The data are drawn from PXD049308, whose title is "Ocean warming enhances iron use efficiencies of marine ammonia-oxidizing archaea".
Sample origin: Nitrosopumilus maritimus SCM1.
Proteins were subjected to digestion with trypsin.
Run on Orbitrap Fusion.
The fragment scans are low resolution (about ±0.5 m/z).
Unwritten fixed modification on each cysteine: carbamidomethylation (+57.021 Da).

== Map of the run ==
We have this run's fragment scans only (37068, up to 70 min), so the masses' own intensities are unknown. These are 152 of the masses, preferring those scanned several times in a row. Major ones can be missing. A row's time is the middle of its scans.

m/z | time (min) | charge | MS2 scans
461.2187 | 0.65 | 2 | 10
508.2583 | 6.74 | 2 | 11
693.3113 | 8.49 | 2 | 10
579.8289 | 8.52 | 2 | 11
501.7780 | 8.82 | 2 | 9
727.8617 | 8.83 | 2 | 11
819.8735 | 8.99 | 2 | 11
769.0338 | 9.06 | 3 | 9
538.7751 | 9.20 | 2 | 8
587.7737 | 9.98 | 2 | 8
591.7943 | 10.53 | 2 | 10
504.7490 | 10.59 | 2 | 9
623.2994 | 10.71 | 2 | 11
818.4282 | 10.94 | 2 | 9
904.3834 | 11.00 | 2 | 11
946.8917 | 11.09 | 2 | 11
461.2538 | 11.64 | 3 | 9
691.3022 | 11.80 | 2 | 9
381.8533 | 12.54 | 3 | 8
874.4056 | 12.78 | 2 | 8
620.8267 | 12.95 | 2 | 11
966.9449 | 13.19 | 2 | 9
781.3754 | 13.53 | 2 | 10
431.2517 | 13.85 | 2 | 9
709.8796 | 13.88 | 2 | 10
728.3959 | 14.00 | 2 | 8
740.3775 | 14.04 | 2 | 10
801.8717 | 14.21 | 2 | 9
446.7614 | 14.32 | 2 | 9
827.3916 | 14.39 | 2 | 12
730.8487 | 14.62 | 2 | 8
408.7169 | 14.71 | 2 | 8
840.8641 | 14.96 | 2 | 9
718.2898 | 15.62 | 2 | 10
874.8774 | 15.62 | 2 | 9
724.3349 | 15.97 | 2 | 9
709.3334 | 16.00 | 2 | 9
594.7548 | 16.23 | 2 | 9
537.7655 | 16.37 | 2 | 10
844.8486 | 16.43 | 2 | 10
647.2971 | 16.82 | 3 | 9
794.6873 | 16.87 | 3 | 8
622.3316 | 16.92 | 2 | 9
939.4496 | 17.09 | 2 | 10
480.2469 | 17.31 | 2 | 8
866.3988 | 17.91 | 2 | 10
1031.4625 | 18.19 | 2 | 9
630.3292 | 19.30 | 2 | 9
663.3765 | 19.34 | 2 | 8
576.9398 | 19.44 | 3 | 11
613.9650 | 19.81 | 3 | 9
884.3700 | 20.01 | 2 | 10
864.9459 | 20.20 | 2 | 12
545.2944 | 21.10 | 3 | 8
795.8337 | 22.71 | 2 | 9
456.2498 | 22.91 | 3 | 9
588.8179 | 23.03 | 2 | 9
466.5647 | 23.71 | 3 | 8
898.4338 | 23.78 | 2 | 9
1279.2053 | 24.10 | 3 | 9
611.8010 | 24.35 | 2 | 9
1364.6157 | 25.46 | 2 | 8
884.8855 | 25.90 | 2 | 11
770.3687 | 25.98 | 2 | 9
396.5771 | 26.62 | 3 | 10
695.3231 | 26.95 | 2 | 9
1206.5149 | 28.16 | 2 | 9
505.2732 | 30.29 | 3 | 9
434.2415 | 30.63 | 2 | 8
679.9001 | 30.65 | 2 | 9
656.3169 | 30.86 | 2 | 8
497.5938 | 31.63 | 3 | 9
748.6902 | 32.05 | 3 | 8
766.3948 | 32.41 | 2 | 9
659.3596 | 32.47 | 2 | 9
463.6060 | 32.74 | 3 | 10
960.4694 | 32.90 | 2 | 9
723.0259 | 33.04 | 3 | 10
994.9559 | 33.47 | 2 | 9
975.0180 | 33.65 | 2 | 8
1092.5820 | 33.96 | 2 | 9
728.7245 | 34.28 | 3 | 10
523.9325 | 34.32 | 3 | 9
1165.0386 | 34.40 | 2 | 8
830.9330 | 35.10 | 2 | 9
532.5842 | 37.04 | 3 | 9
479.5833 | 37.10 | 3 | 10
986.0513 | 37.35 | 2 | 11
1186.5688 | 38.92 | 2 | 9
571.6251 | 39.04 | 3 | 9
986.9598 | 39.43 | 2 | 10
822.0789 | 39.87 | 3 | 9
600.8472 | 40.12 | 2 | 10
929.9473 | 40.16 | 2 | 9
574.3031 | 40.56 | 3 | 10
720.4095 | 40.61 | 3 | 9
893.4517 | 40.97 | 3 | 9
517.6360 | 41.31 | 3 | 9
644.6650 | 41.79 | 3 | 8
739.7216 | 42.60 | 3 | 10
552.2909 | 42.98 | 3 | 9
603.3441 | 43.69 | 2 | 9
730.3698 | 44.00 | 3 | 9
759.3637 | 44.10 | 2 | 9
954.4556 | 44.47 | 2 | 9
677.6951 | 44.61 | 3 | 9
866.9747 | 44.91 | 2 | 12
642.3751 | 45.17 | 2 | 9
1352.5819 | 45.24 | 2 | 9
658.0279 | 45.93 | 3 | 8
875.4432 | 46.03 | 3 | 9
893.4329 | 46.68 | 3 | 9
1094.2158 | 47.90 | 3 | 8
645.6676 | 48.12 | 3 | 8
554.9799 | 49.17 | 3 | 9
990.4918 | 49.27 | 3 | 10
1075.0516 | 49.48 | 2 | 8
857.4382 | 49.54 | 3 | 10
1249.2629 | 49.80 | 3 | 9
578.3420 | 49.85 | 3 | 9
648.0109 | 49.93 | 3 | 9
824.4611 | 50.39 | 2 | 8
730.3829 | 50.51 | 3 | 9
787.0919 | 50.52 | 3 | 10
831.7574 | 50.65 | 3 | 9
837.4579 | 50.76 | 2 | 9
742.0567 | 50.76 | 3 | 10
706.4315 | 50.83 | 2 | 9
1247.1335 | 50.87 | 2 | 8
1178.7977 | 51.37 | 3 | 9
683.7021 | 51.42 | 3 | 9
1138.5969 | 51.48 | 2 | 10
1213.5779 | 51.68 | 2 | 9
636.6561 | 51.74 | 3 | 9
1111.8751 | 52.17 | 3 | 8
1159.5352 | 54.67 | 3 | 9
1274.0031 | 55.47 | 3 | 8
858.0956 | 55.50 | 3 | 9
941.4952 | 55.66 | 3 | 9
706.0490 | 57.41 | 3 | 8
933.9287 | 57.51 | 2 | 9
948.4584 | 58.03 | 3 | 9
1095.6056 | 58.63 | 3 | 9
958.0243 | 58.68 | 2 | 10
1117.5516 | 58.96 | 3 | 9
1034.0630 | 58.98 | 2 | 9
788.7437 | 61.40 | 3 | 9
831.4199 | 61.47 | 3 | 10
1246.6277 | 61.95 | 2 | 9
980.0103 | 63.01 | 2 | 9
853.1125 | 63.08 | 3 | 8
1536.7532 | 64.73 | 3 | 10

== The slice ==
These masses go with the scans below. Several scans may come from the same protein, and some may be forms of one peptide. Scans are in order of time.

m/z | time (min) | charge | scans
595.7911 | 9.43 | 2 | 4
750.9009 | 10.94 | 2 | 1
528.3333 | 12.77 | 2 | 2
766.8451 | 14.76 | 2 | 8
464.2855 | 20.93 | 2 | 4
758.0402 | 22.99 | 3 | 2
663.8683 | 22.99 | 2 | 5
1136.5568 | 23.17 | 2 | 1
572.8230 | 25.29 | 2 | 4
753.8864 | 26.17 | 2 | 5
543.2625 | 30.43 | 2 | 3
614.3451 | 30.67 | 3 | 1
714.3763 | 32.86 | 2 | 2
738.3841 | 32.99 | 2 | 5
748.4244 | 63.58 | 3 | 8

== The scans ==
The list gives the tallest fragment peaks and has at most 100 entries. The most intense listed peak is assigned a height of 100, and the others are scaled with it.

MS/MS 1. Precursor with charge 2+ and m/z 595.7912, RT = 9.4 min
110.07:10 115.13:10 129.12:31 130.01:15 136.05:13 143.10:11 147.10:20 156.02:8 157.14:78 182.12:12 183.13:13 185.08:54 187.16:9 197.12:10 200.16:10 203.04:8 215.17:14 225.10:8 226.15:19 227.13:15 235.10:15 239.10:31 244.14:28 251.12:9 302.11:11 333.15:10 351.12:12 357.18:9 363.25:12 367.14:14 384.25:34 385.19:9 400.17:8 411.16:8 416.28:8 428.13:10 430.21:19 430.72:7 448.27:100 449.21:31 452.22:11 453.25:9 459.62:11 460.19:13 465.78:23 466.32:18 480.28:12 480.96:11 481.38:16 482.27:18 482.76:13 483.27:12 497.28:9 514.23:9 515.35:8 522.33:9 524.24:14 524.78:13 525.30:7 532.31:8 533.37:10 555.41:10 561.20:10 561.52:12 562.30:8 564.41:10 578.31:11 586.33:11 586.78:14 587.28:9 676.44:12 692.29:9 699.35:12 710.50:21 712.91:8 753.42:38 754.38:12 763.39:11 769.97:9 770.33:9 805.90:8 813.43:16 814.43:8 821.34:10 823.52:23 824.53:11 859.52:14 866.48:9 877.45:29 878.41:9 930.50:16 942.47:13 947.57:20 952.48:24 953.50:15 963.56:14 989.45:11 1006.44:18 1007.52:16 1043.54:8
Suggested sequence: ALENSDIPGM(ox)K
Confidence in the match: near certain
Protein: Large ribosomal subunit protein uL10 (rpl10, A9A578)
What each peak is: 129.12 y1-H2O | 147.10 y1 | 157.14 a2 | 185.08 b2 | 333.15 y3-H2O | 351.12 y3 | 400.17 a4 | 411.16 b4-NH3 | 428.13 b4 | 448.27 y4 | 449.21 y4 isotope | 561.20 y5 | 586.78 precursor-H2O++ | 676.44 y6 | 763.39 y7 | 877.45 y8 | 878.41 y8 isotope | 989.45 y9-NH3 | 1006.44 y9

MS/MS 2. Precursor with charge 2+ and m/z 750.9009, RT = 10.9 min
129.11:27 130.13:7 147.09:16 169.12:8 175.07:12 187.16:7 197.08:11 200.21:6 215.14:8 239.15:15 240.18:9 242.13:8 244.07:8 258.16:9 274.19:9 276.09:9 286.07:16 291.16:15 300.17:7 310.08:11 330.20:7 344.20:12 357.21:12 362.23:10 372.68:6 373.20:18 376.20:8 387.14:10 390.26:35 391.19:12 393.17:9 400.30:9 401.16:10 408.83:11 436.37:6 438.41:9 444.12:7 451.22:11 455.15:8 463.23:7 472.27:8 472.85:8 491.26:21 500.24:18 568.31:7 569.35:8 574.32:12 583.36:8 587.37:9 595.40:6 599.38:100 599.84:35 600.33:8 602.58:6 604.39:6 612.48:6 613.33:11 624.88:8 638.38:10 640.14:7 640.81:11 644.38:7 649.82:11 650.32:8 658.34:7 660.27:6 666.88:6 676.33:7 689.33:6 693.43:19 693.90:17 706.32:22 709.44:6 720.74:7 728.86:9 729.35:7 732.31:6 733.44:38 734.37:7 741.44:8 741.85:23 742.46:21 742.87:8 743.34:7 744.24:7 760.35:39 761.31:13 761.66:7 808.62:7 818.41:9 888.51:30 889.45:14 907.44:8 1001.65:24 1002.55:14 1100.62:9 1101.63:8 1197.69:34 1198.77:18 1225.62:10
Suggested sequence: DSTPVLKGEAINEK
Confidence in the match: near certain
Protein: Large ribosomal subunit protein uL10 (rpl10, A9A578)
What each peak is: 129.11 y1-H2O | 147.09 y1 | 175.07 a2 | 258.16 y2-H2O | 276.09 a3 or y2 | 286.07 b3-H2O | 373.20 a4 or y3-NH3 | 390.26 y3 | 391.19 y3 isotope | 401.16 b4 | 472.27 a5 | 500.24 b5 | 574.32 y5 | 595.40 b6-H2O | 599.38 y11++ | 613.33 b6 | 693.43 y13++ | 741.44 b7 | 741.85 precursor-H2O++ | 760.35 y7 | 761.31 y7 isotope | 888.51 y8 | 889.45 y8 isotope | 1001.65 y9 | 1002.55 y9 isotope | 1100.62 y10 | 1197.69 y11 | 1198.77 y11 isotope | 1225.62 b12

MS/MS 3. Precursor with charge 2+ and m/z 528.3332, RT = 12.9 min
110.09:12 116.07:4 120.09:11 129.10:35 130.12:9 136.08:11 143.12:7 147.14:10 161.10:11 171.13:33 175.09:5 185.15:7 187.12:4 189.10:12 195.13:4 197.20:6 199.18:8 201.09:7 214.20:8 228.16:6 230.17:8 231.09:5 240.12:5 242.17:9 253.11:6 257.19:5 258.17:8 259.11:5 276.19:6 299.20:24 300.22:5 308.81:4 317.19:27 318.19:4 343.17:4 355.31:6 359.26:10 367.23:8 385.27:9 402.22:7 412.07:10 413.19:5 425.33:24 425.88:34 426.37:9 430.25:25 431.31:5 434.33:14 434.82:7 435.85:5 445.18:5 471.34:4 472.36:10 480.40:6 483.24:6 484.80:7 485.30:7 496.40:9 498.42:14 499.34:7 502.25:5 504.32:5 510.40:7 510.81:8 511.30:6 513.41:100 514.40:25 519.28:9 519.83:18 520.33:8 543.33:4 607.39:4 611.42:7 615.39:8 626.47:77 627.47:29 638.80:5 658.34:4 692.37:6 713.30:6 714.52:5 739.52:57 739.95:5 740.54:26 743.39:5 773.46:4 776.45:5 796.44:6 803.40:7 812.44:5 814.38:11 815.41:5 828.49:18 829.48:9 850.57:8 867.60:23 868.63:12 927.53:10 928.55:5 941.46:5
Suggested sequence: STQILPLRK
Confidence in the match: near certain
Protein: Large ribosomal subunit protein uL10 (rpl10, A9A578)
What each peak is: 129.10 y1-H2O | 147.14 y1 | 161.10 a2 | 171.13 b2-H2O | 189.10 b2 | 299.20 b3-H2O | 317.19 b3 | 402.22 a4 | 430.25 b4 | 431.31 b4 isotope | 434.33 y7++ | 513.41 y4 | 514.40 y4 isotope | 519.28 precursor-H2O++ | 543.33 b5 | 626.47 y5 | 627.47 y5 isotope | 739.52 y6 | 850.57 y7-NH3 | 867.60 y7 | 868.63 y7 isotope

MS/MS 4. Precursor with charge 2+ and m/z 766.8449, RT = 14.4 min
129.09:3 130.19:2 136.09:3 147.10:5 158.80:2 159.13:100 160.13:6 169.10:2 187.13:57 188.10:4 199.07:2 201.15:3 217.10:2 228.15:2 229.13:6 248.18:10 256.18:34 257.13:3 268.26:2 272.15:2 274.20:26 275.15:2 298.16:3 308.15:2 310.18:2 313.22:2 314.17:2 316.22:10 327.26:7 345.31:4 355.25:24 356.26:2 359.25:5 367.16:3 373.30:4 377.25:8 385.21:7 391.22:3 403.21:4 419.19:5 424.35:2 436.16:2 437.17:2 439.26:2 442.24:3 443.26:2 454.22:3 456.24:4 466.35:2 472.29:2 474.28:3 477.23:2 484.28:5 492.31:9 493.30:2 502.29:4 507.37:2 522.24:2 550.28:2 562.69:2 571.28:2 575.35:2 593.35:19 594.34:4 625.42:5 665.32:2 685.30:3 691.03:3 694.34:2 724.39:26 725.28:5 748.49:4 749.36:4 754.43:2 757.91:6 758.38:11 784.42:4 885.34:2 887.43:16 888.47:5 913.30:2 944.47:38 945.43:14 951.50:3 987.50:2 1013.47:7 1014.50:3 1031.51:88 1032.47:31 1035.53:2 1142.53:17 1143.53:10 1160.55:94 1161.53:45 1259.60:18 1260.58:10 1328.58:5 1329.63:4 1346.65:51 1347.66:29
Suggested sequence: SVSVESGYMTDETK
Confidence in the match: near certain
Protein: Large ribosomal subunit protein uL10 (rpl10, A9A578)
What each peak is: 129.09 y1-H2O | 136.09 immonium Y | 147.10 y1 | 159.13 a2 | 187.13 b2 | 248.18 y2 | 256.18 b3-H2O | 274.20 b3 | 345.31 a4 | 355.25 b4-H2O | 356.26 b4-H2O isotope | 359.25 y3-H2O | 373.30 b4 | 377.25 y3 | 484.28 b5-H2O | 492.31 y4 | 493.30 y4 isotope | 502.29 b5 | 575.35 y5-H2O | 593.35 y5 | 594.34 y5 isotope | 724.39 y6 | 725.28 y6 isotope | 757.91 precursor-H2O++ | 887.43 y7 | 888.47 y7 isotope | 944.47 y8 | 945.43 y8 isotope | 1031.51 y9 | 1032.47 y9 isotope | 1142.53 y10-H2O | 1160.55 y10 | 1161.53 y10 isotope | 1259.60 y11 | 1260.58 y11 isotope | 1328.58 y12-H2O | 1346.65 y12 | 1347.66 y12 isotope

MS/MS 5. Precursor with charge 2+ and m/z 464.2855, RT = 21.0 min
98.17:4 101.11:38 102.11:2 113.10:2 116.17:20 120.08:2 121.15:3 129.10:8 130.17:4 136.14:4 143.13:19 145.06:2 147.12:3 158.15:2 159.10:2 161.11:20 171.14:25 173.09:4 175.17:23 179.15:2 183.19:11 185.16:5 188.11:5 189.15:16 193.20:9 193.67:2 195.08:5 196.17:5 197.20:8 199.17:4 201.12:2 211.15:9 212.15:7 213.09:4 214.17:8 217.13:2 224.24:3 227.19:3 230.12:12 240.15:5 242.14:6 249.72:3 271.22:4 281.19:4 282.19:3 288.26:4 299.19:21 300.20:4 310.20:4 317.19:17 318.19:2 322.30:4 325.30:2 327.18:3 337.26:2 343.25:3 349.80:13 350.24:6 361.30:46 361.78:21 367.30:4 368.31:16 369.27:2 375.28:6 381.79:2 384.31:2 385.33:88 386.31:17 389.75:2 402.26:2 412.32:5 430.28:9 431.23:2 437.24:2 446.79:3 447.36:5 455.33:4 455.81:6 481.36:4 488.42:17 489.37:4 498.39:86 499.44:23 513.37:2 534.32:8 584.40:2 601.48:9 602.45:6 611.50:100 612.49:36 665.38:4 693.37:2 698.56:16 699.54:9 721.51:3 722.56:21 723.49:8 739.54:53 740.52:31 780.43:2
Against scan 3, this peptide measures about 128.10 Da lighter. Recurring here: scan 3's b2, b3 and b4. Shifted by that mass: that scan's y4 to 385.33 (y3 here), y5 to 498.39 (y4 here), y6 to 611.50 (y5 here), y7 to 739.54 (y6 here).
Suggested sequence: STQILPLR
Confidence in the match: near certain
Protein: Large ribosomal subunit protein uL10 (rpl10, A9A578)
What each peak is: 158.15 y1-NH3 | 161.11 a2 | 171.14 b2-H2O | 175.17 y1 | 189.15 b2 | 271.22 y2-NH3 | 288.26 y2 | 299.19 b3-H2O | 317.19 b3 | 367.30 y3-H2O | 368.31 y3-NH3 | 369.27 y3-NH3 isotope | 385.33 y3 | 386.31 y3 isotope | 412.32 b4-H2O | 430.28 b4 | 431.23 b4 isotope | 481.36 y4-NH3 | 498.39 y4 | 499.44 y4 isotope | 611.50 y5 | 612.49 y5 isotope | 722.56 y6-NH3 | 723.49 y6-NH3 isotope | 739.54 y6 | 740.52 y6 isotope

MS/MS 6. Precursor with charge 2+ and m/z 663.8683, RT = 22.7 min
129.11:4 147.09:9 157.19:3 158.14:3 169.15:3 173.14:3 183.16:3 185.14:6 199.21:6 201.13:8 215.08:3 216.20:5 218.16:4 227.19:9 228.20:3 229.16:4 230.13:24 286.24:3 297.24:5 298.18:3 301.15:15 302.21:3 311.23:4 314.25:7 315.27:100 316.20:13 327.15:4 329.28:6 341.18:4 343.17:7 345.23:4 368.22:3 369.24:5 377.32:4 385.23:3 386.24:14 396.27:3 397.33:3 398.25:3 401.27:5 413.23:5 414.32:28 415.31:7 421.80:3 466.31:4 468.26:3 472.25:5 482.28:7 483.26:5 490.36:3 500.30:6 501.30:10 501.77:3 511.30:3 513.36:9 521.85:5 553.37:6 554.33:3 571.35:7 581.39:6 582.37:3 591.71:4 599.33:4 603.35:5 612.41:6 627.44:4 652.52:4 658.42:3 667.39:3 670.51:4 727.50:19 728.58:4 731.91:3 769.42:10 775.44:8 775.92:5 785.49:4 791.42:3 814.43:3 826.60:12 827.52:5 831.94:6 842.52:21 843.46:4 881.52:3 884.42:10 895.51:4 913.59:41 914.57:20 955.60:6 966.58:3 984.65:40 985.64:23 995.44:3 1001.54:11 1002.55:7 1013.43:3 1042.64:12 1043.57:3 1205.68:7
Suggested sequence: GGDIASVDVVVPAK
Confidence in the match: near certain
Protein: Large ribosomal subunit protein uL10 (rpl10, A9A578)
What each peak is: 129.11 y1-H2O | 147.09 y1 | 201.13 y2-NH3 | 218.16 y2 | 230.13 b3 | 297.24 y3-H2O | 315.27 y3 | 343.17 b4 | 386.24 a5 | 414.32 y4 or b5 | 501.30 b6 | 513.36 y5 | 612.41 y6 | 727.50 y7 | 728.58 y7 isotope | 814.43 b9 | 826.60 y8 | 827.52 y8 isotope | 913.59 y9 | 914.57 y9 isotope | 966.58 y10-H2O | 984.65 y10 | 985.64 y10 isotope

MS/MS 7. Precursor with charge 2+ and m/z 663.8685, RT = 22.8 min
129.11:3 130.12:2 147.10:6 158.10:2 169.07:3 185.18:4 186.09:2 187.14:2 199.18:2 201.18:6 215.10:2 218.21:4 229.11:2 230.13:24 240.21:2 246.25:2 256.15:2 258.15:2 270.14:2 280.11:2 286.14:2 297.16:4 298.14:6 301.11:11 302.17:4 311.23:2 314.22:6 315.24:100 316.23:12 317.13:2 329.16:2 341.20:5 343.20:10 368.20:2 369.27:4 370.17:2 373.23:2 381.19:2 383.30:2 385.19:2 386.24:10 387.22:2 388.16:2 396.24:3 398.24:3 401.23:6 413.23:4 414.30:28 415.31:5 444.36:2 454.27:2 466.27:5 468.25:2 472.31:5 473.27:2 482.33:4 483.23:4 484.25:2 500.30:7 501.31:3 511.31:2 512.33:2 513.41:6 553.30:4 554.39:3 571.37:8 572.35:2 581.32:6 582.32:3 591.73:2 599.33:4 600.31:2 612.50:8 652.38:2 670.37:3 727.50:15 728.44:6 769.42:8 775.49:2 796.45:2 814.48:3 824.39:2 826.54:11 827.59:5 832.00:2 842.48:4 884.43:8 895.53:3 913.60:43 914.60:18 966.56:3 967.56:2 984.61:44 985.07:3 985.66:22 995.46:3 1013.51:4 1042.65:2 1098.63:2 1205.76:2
The same precursor as scan 6 and at about the same time. The peaks in common include that scan's y2, y3, y5, y6, y7, y8, y9 and y10.
Suggested sequence: GGDIASVDVVVPAK
Confidence in the match: near certain
Protein: Large ribosomal subunit protein uL10 (rpl10, A9A578)
What each peak is: 129.11 y1-H2O | 147.10 y1 | 201.18 y2-NH3 | 218.21 y2 | 230.13 b3 | 315.24 y3 | 343.20 b4 | 386.24 a5 | 414.30 y4 or b5 | 483.23 b6-H2O | 501.31 b6 | 513.41 y5 | 612.50 y6 | 727.50 y7 | 728.44 y7 isotope | 796.45 b9-H2O | 814.48 b9 | 826.54 y8 | 827.59 y8 isotope | 913.60 y9 | 914.60 y9 isotope | 966.56 y10-H2O | 984.61 y10

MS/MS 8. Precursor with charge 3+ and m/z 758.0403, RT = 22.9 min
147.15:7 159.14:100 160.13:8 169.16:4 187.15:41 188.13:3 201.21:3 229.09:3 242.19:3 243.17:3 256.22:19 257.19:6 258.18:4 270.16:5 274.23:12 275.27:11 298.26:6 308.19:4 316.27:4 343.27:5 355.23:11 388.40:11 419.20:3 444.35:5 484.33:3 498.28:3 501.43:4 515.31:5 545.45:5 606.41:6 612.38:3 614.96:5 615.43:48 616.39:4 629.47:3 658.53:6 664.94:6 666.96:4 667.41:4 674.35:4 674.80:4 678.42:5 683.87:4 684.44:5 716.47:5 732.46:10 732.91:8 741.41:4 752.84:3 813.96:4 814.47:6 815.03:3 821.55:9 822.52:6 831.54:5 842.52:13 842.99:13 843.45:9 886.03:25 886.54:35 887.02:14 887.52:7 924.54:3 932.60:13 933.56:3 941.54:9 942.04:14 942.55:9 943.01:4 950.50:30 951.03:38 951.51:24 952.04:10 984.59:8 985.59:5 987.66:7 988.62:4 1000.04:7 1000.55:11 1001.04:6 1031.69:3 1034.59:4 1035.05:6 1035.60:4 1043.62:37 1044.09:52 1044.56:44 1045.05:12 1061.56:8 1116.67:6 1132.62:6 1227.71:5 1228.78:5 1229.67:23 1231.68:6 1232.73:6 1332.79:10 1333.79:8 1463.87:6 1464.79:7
Compared with scan 4, this peptide measures about 739.42 Da heavier. Recurring here: scan 4's b2, b3 and y1. Shifted by that mass: that scan's y2 to 987.66 (y8 here), y3 to 1116.67 (y9 here), y4 to 1231.68 (y10 here), y5 to 1332.79 (y11 here), y6 to 1463.87 (y12 here).
Suggested sequence: SVSVESGYMTDETKEQILQK
Confidence in the match: near certain
Protein: Large ribosomal subunit protein uL10 (rpl10, A9A578)
What each peak is: 147.15 y1 | 159.14 a2 | 169.16 b2-H2O | 187.15 b2 | 256.22 b3-H2O | 274.23 b3 | 355.23 b4-H2O | 388.40 y3 | 501.43 y4 | 629.47 y5 | 666.96 y11++ | 732.46 y12++ | 842.52 y14++ | 886.03 y15++ | 886.54 y7 or b16++ | 941.54 y16-H2O++ | 950.50 y16++ | 987.66 y8 | 988.62 y8 isotope | 1043.62 y18++ | 1116.67 y9 | 1231.68 y10 | 1332.79 y11 | 1333.79 y11 isotope | 1463.87 y12 | 1464.79 y12 isotope

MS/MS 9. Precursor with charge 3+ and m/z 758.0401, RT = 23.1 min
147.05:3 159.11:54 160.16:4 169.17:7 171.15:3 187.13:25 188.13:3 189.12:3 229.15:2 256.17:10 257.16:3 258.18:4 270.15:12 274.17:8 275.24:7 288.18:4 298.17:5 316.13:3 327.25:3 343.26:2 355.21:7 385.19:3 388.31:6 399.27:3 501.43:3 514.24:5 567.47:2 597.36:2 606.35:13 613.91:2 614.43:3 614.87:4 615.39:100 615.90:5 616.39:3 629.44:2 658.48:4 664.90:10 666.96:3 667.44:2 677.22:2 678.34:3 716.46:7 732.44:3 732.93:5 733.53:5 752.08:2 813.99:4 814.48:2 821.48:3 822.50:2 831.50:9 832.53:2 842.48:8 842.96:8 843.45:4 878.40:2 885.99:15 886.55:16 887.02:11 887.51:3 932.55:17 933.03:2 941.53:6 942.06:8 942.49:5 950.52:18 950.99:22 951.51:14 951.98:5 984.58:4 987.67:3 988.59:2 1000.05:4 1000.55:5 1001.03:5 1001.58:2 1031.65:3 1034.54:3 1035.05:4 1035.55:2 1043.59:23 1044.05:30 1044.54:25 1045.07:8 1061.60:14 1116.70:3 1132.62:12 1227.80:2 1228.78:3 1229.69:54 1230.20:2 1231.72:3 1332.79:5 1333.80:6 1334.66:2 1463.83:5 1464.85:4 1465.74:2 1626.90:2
Same precursor as scan 8 and at about the same time. Recurring here: that scan's y10, y11, y12, y12++, y14++, y15++, y16++ and y18++.
Suggested sequence: SVSVESGYMTDETKEQILQK
Confidence in the match: near certain
Protein: Large ribosomal subunit protein uL10 (rpl10, A9A578)
What each peak is: 147.05 y1 | 159.11 a2 | 169.17 b2-H2O | 187.13 b2 | 256.17 b3-H2O | 258.18 y2-NH3 | 274.17 b3 | 355.21 b4-H2O | 388.31 y3 | 501.43 y4 | 629.44 y5 | 732.44 y12++ | 842.48 y14++ | 885.99 y15++ | 886.55 y7 or b16++ | 950.52 y16++ | 987.67 y8 | 988.59 y8 isotope | 1043.59 y18++ | 1116.70 y9 | 1231.72 y10 | 1332.79 y11 | 1463.83 y12 | 1464.85 y12 isotope | 1626.90 y13

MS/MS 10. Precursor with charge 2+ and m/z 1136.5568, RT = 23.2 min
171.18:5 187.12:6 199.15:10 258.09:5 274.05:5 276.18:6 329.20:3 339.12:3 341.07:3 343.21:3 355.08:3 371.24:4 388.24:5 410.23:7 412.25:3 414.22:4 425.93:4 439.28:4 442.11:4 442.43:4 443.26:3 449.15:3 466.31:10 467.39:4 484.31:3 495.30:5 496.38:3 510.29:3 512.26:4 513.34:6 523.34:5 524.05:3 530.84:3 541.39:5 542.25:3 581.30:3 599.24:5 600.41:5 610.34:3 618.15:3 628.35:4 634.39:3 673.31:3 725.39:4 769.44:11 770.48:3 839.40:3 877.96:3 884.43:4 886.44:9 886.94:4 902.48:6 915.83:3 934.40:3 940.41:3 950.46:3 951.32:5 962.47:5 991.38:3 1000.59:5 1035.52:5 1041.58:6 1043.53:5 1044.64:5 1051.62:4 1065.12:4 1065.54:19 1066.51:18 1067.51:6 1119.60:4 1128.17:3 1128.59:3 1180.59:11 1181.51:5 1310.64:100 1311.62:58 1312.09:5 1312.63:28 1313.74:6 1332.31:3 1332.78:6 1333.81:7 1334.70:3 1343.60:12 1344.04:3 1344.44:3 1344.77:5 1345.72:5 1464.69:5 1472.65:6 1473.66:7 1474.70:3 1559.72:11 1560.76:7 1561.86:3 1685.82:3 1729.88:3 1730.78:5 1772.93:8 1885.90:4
Same neutral mass as scan 8, at another charge and at about the same time. The peaks in common include that scan's b2, b3, y3 and y11.
Suggested sequence: SVSVESGYMTDETKEQILQK
Confidence in the match: very likely
Protein: Large ribosomal subunit protein uL10 (rpl10, A9A578)
What each peak is: 187.12 b2 | 258.09 y2-NH3 | 274.05 b3 | 371.24 y3-NH3 | 388.24 y3 | 628.35 b7-H2O | 940.41 b9 | 1041.58 b10 | 1332.78 y11

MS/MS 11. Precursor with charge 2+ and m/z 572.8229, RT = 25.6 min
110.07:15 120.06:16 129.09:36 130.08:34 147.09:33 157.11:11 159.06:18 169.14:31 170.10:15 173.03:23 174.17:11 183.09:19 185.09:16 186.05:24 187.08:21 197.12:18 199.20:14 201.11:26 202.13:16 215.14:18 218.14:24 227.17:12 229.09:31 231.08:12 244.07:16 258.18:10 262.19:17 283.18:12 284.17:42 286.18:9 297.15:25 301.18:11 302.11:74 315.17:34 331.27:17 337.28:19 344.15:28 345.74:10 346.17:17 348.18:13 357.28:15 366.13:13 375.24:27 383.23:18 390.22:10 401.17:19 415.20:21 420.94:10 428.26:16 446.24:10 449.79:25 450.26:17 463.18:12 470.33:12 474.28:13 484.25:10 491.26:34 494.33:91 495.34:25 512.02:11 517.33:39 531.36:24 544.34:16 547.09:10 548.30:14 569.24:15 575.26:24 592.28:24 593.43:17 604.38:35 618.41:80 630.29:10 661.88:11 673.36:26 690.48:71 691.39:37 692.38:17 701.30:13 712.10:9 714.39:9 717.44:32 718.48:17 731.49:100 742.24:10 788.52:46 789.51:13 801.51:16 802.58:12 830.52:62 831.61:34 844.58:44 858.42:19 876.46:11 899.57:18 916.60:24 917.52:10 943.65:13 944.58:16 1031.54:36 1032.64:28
Suggested sequence: IDQGTIWIAK
Confidence in the match: near certain
Protein: Large ribosomal subunit protein uL10 (rpl10, A9A578)
What each peak is: 129.09 y1-H2O | 147.09 y1 | 159.06 immonium W | 201.11 a2 or y2-NH3 | 218.14 y2 | 229.09 b2 | 331.27 y3 | 357.28 b3 or y6-H2O++ | 517.33 y4 | 714.39 y6-NH3 | 731.49 y6 | 788.52 y7 | 789.51 y7 isotope | 916.60 y8 | 917.52 y8 isotope | 1031.54 y9 | 1032.64 y9 isotope

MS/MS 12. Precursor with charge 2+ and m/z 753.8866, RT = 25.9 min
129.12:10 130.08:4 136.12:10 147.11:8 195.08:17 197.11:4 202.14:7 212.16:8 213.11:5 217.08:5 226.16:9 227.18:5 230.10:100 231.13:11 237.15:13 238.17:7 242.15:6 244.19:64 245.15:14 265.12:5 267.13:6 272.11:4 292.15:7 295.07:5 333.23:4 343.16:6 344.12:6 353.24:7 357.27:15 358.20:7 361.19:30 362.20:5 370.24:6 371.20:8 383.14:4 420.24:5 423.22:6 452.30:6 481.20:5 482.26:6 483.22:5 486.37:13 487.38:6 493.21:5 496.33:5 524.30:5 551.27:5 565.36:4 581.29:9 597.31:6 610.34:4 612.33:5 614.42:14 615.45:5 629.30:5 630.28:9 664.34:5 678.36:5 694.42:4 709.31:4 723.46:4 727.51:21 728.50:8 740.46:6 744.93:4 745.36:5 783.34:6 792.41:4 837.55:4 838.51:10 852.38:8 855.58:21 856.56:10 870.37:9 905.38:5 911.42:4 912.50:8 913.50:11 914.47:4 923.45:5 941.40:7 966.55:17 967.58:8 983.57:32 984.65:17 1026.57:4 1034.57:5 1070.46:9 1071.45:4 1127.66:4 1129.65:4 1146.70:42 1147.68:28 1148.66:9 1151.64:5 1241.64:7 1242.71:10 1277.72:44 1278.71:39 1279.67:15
Suggested sequence: TQMYQQLQELPK
Confidence in the match: near certain
Protein: Large ribosomal subunit protein uL10 (rpl10, A9A578)
What each peak is: 129.12 y1-H2O | 136.12 immonium Y | 147.11 y1 | 202.14 a2 | 212.16 b2-H2O | 226.16 y2-H2O | 230.10 b2 | 244.19 y2 | 333.23 a3 | 343.16 b3-H2O | 344.12 b3-NH3 | 357.27 y3 | 361.19 b3 | 362.20 b3 isotope | 486.37 y4 | 487.38 y4 isotope | 496.33 a4 | 524.30 b4 | 614.42 y5 | 615.45 y5 isotope | 727.51 y6 | 728.50 y6 isotope | 837.55 y7-H2O | 838.51 y7-NH3 | 855.58 y7 | 856.56 y7 isotope | 966.55 y8-NH3 | 967.58 y8-NH3 isotope | 983.57 y8 | 984.65 y8 isotope | 1129.65 y9-NH3 | 1146.70 y9 | 1147.68 y9 isotope | 1277.72 y10 | 1278.71 y10 isotope

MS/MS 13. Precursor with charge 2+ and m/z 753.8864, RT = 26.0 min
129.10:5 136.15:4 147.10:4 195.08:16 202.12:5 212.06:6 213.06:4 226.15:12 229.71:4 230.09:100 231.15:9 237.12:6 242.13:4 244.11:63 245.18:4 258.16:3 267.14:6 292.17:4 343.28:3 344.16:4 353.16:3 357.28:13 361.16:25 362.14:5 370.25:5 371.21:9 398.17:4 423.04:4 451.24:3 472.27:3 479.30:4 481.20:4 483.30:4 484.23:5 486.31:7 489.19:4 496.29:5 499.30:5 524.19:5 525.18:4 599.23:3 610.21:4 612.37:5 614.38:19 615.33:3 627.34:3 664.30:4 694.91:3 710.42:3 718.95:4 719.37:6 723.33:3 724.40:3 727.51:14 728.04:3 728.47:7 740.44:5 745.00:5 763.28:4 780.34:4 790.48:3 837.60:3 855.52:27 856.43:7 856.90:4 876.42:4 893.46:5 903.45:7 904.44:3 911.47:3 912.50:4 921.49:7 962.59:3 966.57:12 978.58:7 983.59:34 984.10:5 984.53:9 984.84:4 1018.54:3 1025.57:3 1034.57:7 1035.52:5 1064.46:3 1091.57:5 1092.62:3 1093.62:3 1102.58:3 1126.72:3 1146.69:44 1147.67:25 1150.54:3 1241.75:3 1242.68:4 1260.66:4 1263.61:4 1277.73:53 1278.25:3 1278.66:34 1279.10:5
Same precursor as scan 12 and at about the same time. The peaks in common include scan 12's y3, y4, y5, y6, y7, y8, y9 and y10.
Suggested sequence: TQMYQQLQELPK
Confidence in the match: near certain
Protein: Large ribosomal subunit protein uL10 (rpl10, A9A578)
What each peak is: 129.10 y1-H2O | 136.15 immonium Y | 147.10 y1 | 202.12 a2 | 212.06 b2-H2O | 226.15 y2-H2O | 230.09 b2 | 244.11 y2 | 344.16 b3-NH3 | 357.28 y3 | 361.16 b3 | 362.14 b3 isotope | 486.31 y4 | 496.29 a4 | 524.19 b4 | 614.38 y5 | 615.33 y5 isotope | 710.42 y6-NH3 | 727.51 y6 | 763.28 b6-NH3 | 780.34 b6 | 837.60 y7-H2O | 855.52 y7 | 856.43 y7 isotope | 876.42 b7-NH3 | 893.46 b7 | 966.57 y8-NH3 | 983.59 y8 | 1146.69 y9 | 1147.67 y9 isotope | 1150.54 b9 | 1260.66 y10-NH3 | 1263.61 b10 | 1277.73 y10

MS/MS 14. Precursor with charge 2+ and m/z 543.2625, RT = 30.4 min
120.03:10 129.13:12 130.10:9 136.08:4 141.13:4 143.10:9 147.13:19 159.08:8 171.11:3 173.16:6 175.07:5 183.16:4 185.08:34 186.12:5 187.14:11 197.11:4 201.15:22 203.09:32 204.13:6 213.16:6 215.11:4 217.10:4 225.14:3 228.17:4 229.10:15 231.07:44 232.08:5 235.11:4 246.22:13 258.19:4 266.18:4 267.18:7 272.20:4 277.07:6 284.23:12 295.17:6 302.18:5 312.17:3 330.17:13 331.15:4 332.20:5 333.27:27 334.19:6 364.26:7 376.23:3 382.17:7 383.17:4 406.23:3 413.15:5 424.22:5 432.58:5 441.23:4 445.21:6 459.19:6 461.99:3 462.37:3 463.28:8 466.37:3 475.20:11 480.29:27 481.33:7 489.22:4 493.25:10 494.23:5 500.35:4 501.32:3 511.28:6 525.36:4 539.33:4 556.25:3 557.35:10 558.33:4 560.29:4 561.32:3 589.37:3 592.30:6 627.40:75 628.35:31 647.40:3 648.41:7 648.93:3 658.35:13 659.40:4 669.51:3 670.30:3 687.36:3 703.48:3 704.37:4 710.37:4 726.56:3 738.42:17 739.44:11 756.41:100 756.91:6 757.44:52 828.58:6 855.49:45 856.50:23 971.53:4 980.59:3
Suggested sequence: DDVEFFSVK
Confidence in the match: near certain
Protein: Large ribosomal subunit protein uL10 (rpl10, A9A578)
What each peak is: 120.03 immonium F | 129.13 y1-H2O | 147.13 y1 | 203.09 a2 | 213.16 b2-H2O | 228.17 y2-H2O | 229.10 y2-NH3 | 231.07 b2 | 246.22 y2 | 302.18 a3 | 312.17 b3-H2O | 330.17 b3 | 333.27 y3 | 441.23 b4-H2O | 459.19 b4 | 462.37 y4-H2O | 463.28 y4-NH3 | 480.29 y4 | 481.33 y4 isotope | 627.40 y5 | 628.35 y5 isotope | 738.42 y6-H2O | 756.41 y6 | 855.49 y7 | 856.50 y7 isotope

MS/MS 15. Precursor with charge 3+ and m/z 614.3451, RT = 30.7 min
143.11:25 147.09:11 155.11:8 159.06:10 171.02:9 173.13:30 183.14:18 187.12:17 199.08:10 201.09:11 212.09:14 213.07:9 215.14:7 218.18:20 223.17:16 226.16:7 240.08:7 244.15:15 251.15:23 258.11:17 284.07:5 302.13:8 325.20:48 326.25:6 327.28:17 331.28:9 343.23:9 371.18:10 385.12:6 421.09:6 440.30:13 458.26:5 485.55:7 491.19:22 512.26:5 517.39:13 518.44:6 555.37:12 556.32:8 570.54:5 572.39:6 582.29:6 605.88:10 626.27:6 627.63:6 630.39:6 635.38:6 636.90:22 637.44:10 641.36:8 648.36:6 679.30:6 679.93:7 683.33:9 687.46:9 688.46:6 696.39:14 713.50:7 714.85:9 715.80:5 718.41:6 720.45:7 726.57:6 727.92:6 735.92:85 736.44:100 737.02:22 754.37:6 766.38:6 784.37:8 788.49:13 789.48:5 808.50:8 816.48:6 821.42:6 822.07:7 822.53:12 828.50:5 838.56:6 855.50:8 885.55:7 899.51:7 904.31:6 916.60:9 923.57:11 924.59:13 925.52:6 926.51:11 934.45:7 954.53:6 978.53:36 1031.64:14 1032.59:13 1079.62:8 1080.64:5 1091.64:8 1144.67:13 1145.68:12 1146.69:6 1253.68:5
Compared with scan 11, the neutral mass is about 696.38 Da heavier. Recurring here: scan 11's y1, y2, y3, y4, y7, y8 and y9.
Suggested sequence: EAGIPTKIDQGTIWIAK
Confidence in the match: near certain
Protein: Large ribosomal subunit protein uL10 (rpl10, A9A578)
What each peak is: 147.09 y1 | 159.06 immonium W | 173.13 a2 | 183.14 b2-H2O | 201.09 b2 | 218.18 y2 | 240.08 b3-H2O | 258.11 b3 | 331.28 y3 | 343.23 a4 | 371.18 b4 | 440.30 a5 | 491.19 y13+++ | 517.39 y4 | 630.39 y5 | 636.90 y11++ | 687.46 y12++ | 713.50 y6-H2O | 735.92 y13++ | 788.49 y7 | 789.48 y7 isotope | 899.51 y8-NH3 | 916.60 y8 | 1031.64 y9 | 1144.67 y10 | 1145.68 y10 isotope

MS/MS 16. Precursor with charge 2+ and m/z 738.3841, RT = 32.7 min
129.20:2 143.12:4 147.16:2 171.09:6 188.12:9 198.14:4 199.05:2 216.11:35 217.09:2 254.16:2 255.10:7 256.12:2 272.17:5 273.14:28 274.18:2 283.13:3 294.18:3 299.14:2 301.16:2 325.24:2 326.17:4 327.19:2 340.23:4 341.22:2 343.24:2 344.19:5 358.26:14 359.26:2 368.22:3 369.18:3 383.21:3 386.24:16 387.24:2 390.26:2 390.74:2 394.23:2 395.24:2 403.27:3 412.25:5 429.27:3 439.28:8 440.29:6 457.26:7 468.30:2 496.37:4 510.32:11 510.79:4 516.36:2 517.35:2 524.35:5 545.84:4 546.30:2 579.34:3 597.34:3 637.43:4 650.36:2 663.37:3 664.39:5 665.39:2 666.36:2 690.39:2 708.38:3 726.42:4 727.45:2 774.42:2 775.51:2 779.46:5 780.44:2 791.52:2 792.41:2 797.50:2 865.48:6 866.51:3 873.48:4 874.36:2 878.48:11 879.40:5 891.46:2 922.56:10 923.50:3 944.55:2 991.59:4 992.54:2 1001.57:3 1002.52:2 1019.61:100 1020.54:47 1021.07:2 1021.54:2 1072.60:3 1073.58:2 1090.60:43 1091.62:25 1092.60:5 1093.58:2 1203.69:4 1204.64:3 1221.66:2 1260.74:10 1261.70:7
Suggested sequence: NTGIAPGPMLTEFK
Confidence in the match: near certain
Protein: Large ribosomal subunit protein uL10 (rpl10, A9A578)
What each peak is: 129.20 y1-H2O | 147.16 y1 | 188.12 a2 | 198.14 b2-H2O | 216.11 b2 | 255.10 b3-H2O | 273.14 b3 | 294.18 y2 | 358.26 a4 | 368.22 b4-H2O | 386.24 b4 | 387.24 b4 isotope | 429.27 a5 | 439.28 b5-H2O | 457.26 b5 | 510.32 y9++ | 524.35 y4 | 545.84 y10++ | 637.43 y5 | 690.39 b8-H2O | 708.38 b8 | 865.48 y7 | 866.51 y7 isotope | 922.56 y8 | 923.50 y8 isotope | 1001.57 y9-H2O | 1019.61 y9 | 1020.54 y9 isotope | 1072.60 y10-H2O | 1090.60 y10 | 1091.62 y10 isotope | 1203.69 y11 | 1204.64 y11 isotope | 1260.74 y12 | 1261.70 y12 isotope

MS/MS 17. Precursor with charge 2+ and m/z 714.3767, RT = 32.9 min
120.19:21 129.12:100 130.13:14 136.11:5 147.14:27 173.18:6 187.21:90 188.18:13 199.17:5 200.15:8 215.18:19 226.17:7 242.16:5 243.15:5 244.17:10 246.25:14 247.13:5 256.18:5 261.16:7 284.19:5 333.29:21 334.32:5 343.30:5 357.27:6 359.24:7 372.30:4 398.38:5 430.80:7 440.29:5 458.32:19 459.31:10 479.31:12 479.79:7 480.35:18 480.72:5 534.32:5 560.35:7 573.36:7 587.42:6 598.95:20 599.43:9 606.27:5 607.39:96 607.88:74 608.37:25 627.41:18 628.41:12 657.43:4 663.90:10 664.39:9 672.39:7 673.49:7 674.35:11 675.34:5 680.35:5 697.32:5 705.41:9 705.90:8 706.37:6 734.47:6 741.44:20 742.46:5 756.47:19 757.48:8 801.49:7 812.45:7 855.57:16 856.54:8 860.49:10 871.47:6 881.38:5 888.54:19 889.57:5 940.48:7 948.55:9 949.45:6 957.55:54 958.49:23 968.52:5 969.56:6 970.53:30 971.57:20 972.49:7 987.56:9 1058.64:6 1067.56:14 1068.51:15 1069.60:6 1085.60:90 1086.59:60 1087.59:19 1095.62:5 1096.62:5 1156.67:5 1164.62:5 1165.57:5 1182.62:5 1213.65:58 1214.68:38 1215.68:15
Against scan 14, this peptide measures about 342.23 Da heavier. The peaks in common include scan 14's y1, y2, y3, y4, y5, y6 and y7. Moved by the same mass: scan 14's b2 to 573.36 (b5 here), b3 to 672.39 (b6 here), b4 to 801.49 (b7 here).
Suggested sequence: TLKDDVEFFSVK
Confidence in the match: near certain
Protein: Large ribosomal subunit protein uL10 (rpl10, A9A578)
What each peak is: 120.19 immonium F | 129.12 y1-H2O | 147.14 y1 | 187.21 a2 | 215.18 b2 | 246.25 y2 | 333.29 y3 | 343.30 b3 | 440.29 b4-H2O | 458.32 b4 | 480.35 y4 | 573.36 b5 | 607.39 y10++ | 627.41 y5 | 663.90 y11++ | 672.39 b6 | 705.41 precursor-H2O++ | 756.47 y6 | 757.48 y6 isotope | 801.49 b7 | 855.57 y7 | 856.54 y7 isotope | 948.55 b8 | 949.45 b8 isotope | 970.53 y8 | 971.57 y8 isotope | 1067.56 y9-H2O or a9 | 1068.51 y9-NH3 | 1069.60 y9-NH3 isotope | 1085.60 y9 | 1086.59 y9 isotope | 1095.62 b9 | 1164.62 b10-H2O | 1182.62 b10 | 1213.65 y10 | 1214.68 y10 isotope

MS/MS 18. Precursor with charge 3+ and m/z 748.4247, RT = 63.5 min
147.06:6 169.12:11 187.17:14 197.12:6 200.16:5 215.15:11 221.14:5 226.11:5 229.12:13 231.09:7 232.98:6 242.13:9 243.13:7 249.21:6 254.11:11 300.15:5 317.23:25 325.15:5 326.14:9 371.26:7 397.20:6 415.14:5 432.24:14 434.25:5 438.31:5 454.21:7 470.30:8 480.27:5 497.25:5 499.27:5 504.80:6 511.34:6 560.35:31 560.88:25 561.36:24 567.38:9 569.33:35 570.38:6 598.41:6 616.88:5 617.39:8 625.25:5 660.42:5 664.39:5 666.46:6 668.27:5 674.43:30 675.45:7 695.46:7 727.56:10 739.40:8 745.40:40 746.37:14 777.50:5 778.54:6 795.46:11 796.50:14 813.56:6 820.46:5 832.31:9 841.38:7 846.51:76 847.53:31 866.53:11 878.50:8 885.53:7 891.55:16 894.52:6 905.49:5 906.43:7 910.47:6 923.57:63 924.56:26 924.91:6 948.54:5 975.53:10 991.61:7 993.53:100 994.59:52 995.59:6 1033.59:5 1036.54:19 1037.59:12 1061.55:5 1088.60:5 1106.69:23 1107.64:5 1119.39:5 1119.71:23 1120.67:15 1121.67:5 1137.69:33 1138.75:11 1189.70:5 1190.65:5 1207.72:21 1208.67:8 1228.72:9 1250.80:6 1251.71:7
Suggested sequence: LDIKPVEAGITLFTALEDGLK
Confidence in the match: near certain
Protein: Large ribosomal subunit protein uL10 (rpl10, A9A578)
What each peak is: 147.06 y1 | 229.12 b2 | 242.13 y2-H2O | 317.23 y3 | 432.24 y4 | 470.30 b4 | 497.25 y9++ | 560.35 b11-H2O++ | 567.38 b5 | 569.33 b11++ | 666.46 b6 | 674.43 y6 | 675.45 y6 isotope | 745.40 y7 | 746.37 y7 isotope | 777.50 b7-H2O | 795.46 b7 | 846.51 y8 | 847.53 y8 isotope | 866.53 b8 | 878.50 y17-H2O++ | 905.49 b9-H2O | 923.57 b9 | 924.56 b9 isotope | 975.53 y9-H2O | 993.53 y9 | 994.59 y9 isotope | 1036.54 b10 | 1037.59 b10 isotope | 1088.60 y10-H2O | 1106.69 y10 | 1107.64 y10 isotope | 1119.71 b11-H2O | 1120.67 b11-H2O isotope | 1137.69 b11 | 1138.75 b11 isotope | 1189.70 y11-H2O | 1207.72 y11 | 1208.67 y11 isotope | 1250.80 b12

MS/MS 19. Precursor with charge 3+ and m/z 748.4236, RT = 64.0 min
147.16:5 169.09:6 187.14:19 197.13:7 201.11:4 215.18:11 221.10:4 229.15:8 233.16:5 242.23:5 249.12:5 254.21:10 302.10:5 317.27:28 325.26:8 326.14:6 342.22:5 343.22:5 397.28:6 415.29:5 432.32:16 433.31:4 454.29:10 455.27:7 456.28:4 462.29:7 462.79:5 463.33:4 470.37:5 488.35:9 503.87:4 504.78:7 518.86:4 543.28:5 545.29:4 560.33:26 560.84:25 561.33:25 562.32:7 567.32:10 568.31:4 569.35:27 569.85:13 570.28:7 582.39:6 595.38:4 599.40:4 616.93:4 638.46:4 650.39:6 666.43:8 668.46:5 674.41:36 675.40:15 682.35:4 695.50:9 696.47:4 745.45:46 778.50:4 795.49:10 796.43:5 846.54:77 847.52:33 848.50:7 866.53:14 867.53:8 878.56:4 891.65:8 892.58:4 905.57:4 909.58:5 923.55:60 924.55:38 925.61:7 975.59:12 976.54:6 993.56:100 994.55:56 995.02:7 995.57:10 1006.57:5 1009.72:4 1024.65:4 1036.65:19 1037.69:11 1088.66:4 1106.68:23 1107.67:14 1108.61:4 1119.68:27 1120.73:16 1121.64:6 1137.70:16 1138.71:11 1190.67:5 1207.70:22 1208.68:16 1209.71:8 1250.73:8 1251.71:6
The same precursor as scan 18 and at about the same time. The peaks in common include scan 18's y3, y4, y6, y7, y8, y9, y10 and y11.
Suggested sequence: LDIKPVEAGITLFTALEDGLK
Confidence in the match: near certain
Protein: Large ribosomal subunit protein uL10 (rpl10, A9A578)
What each peak is: 147.16 y1 | 201.11 a2 | 229.15 b2 | 242.23 y2-H2O | 317.27 y3 | 342.22 b3 | 415.29 y4-NH3 | 432.32 y4 | 433.31 y4 isotope | 462.29 b9++ | 470.37 b4 | 518.86 b10++ | 543.28 y5-H2O | 560.33 b11-H2O++ | 561.33 y5 | 562.32 y5 isotope | 567.32 b5 | 568.31 b5 isotope | 569.35 b11++ | 666.43 b6 | 674.41 y6 | 675.40 y6 isotope | 745.45 y7 | 778.50 b7-NH3 | 795.49 b7 | 796.43 b7 isotope | 846.54 y8 | 847.52 y8 isotope | 866.53 b8 | 867.53 b8 isotope | 905.57 b9-H2O | 923.55 b9 | 924.55 b9 isotope | 975.59 y9-H2O | 993.56 y9 | 994.55 y9 isotope | 1036.65 b10 | 1037.69 b10 isotope | 1088.66 y10-H2O | 1106.68 y10 | 1107.67 y10 isotope | 1119.68 b11-H2O | 1120.73 b11-H2O isotope | 1137.70 b11 | 1138.71 b11 isotope | 1207.70 y11 | 1208.68 y11 isotope | 1250.73 b12 | 1251.71 b12 isotope

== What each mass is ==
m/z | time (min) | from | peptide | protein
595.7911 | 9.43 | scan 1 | ALENSDIPGM(ox)K | rpl10
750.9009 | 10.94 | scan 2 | DSTPVLKGEAINEK | rpl10
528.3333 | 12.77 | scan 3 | STQILPLRK | rpl10
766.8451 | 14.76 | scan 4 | SVSVESGYMTDETK | rpl10
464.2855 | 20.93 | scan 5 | STQILPLR | rpl10
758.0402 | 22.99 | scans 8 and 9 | SVSVESGYMTDETKEQILQK | rpl10
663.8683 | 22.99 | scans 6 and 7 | GGDIASVDVVVPAK | rpl10
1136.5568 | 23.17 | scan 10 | SVSVESGYMTDETKEQILQK | rpl10
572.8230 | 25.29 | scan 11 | IDQGTIWIAK | rpl10
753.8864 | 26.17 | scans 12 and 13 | TQMYQQLQELPK | rpl10
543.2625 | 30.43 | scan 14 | DDVEFFSVK | rpl10
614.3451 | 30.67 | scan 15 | EAGIPTKIDQGTIWIAK | rpl10
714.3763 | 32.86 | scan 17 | TLKDDVEFFSVK | rpl10
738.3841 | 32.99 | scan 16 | NTGIAPGPMLTEFK | rpl10
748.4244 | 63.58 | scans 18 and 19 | LDIKPVEAGITLFTALEDGLK | rpl10

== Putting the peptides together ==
- Scans 1, 2, 3, 4, 5, 6, 7, 8, 9, 10, 11, 12, 13, 14, 15, 16, 17, 18 and 19: 14 peptides of Large ribosomal subunit protein uL10 (rpl10, A9A578). These scans cover residues 13-24, 39-59, 66-76, 113-171, 179-199 and 251-270 of its 288 residues.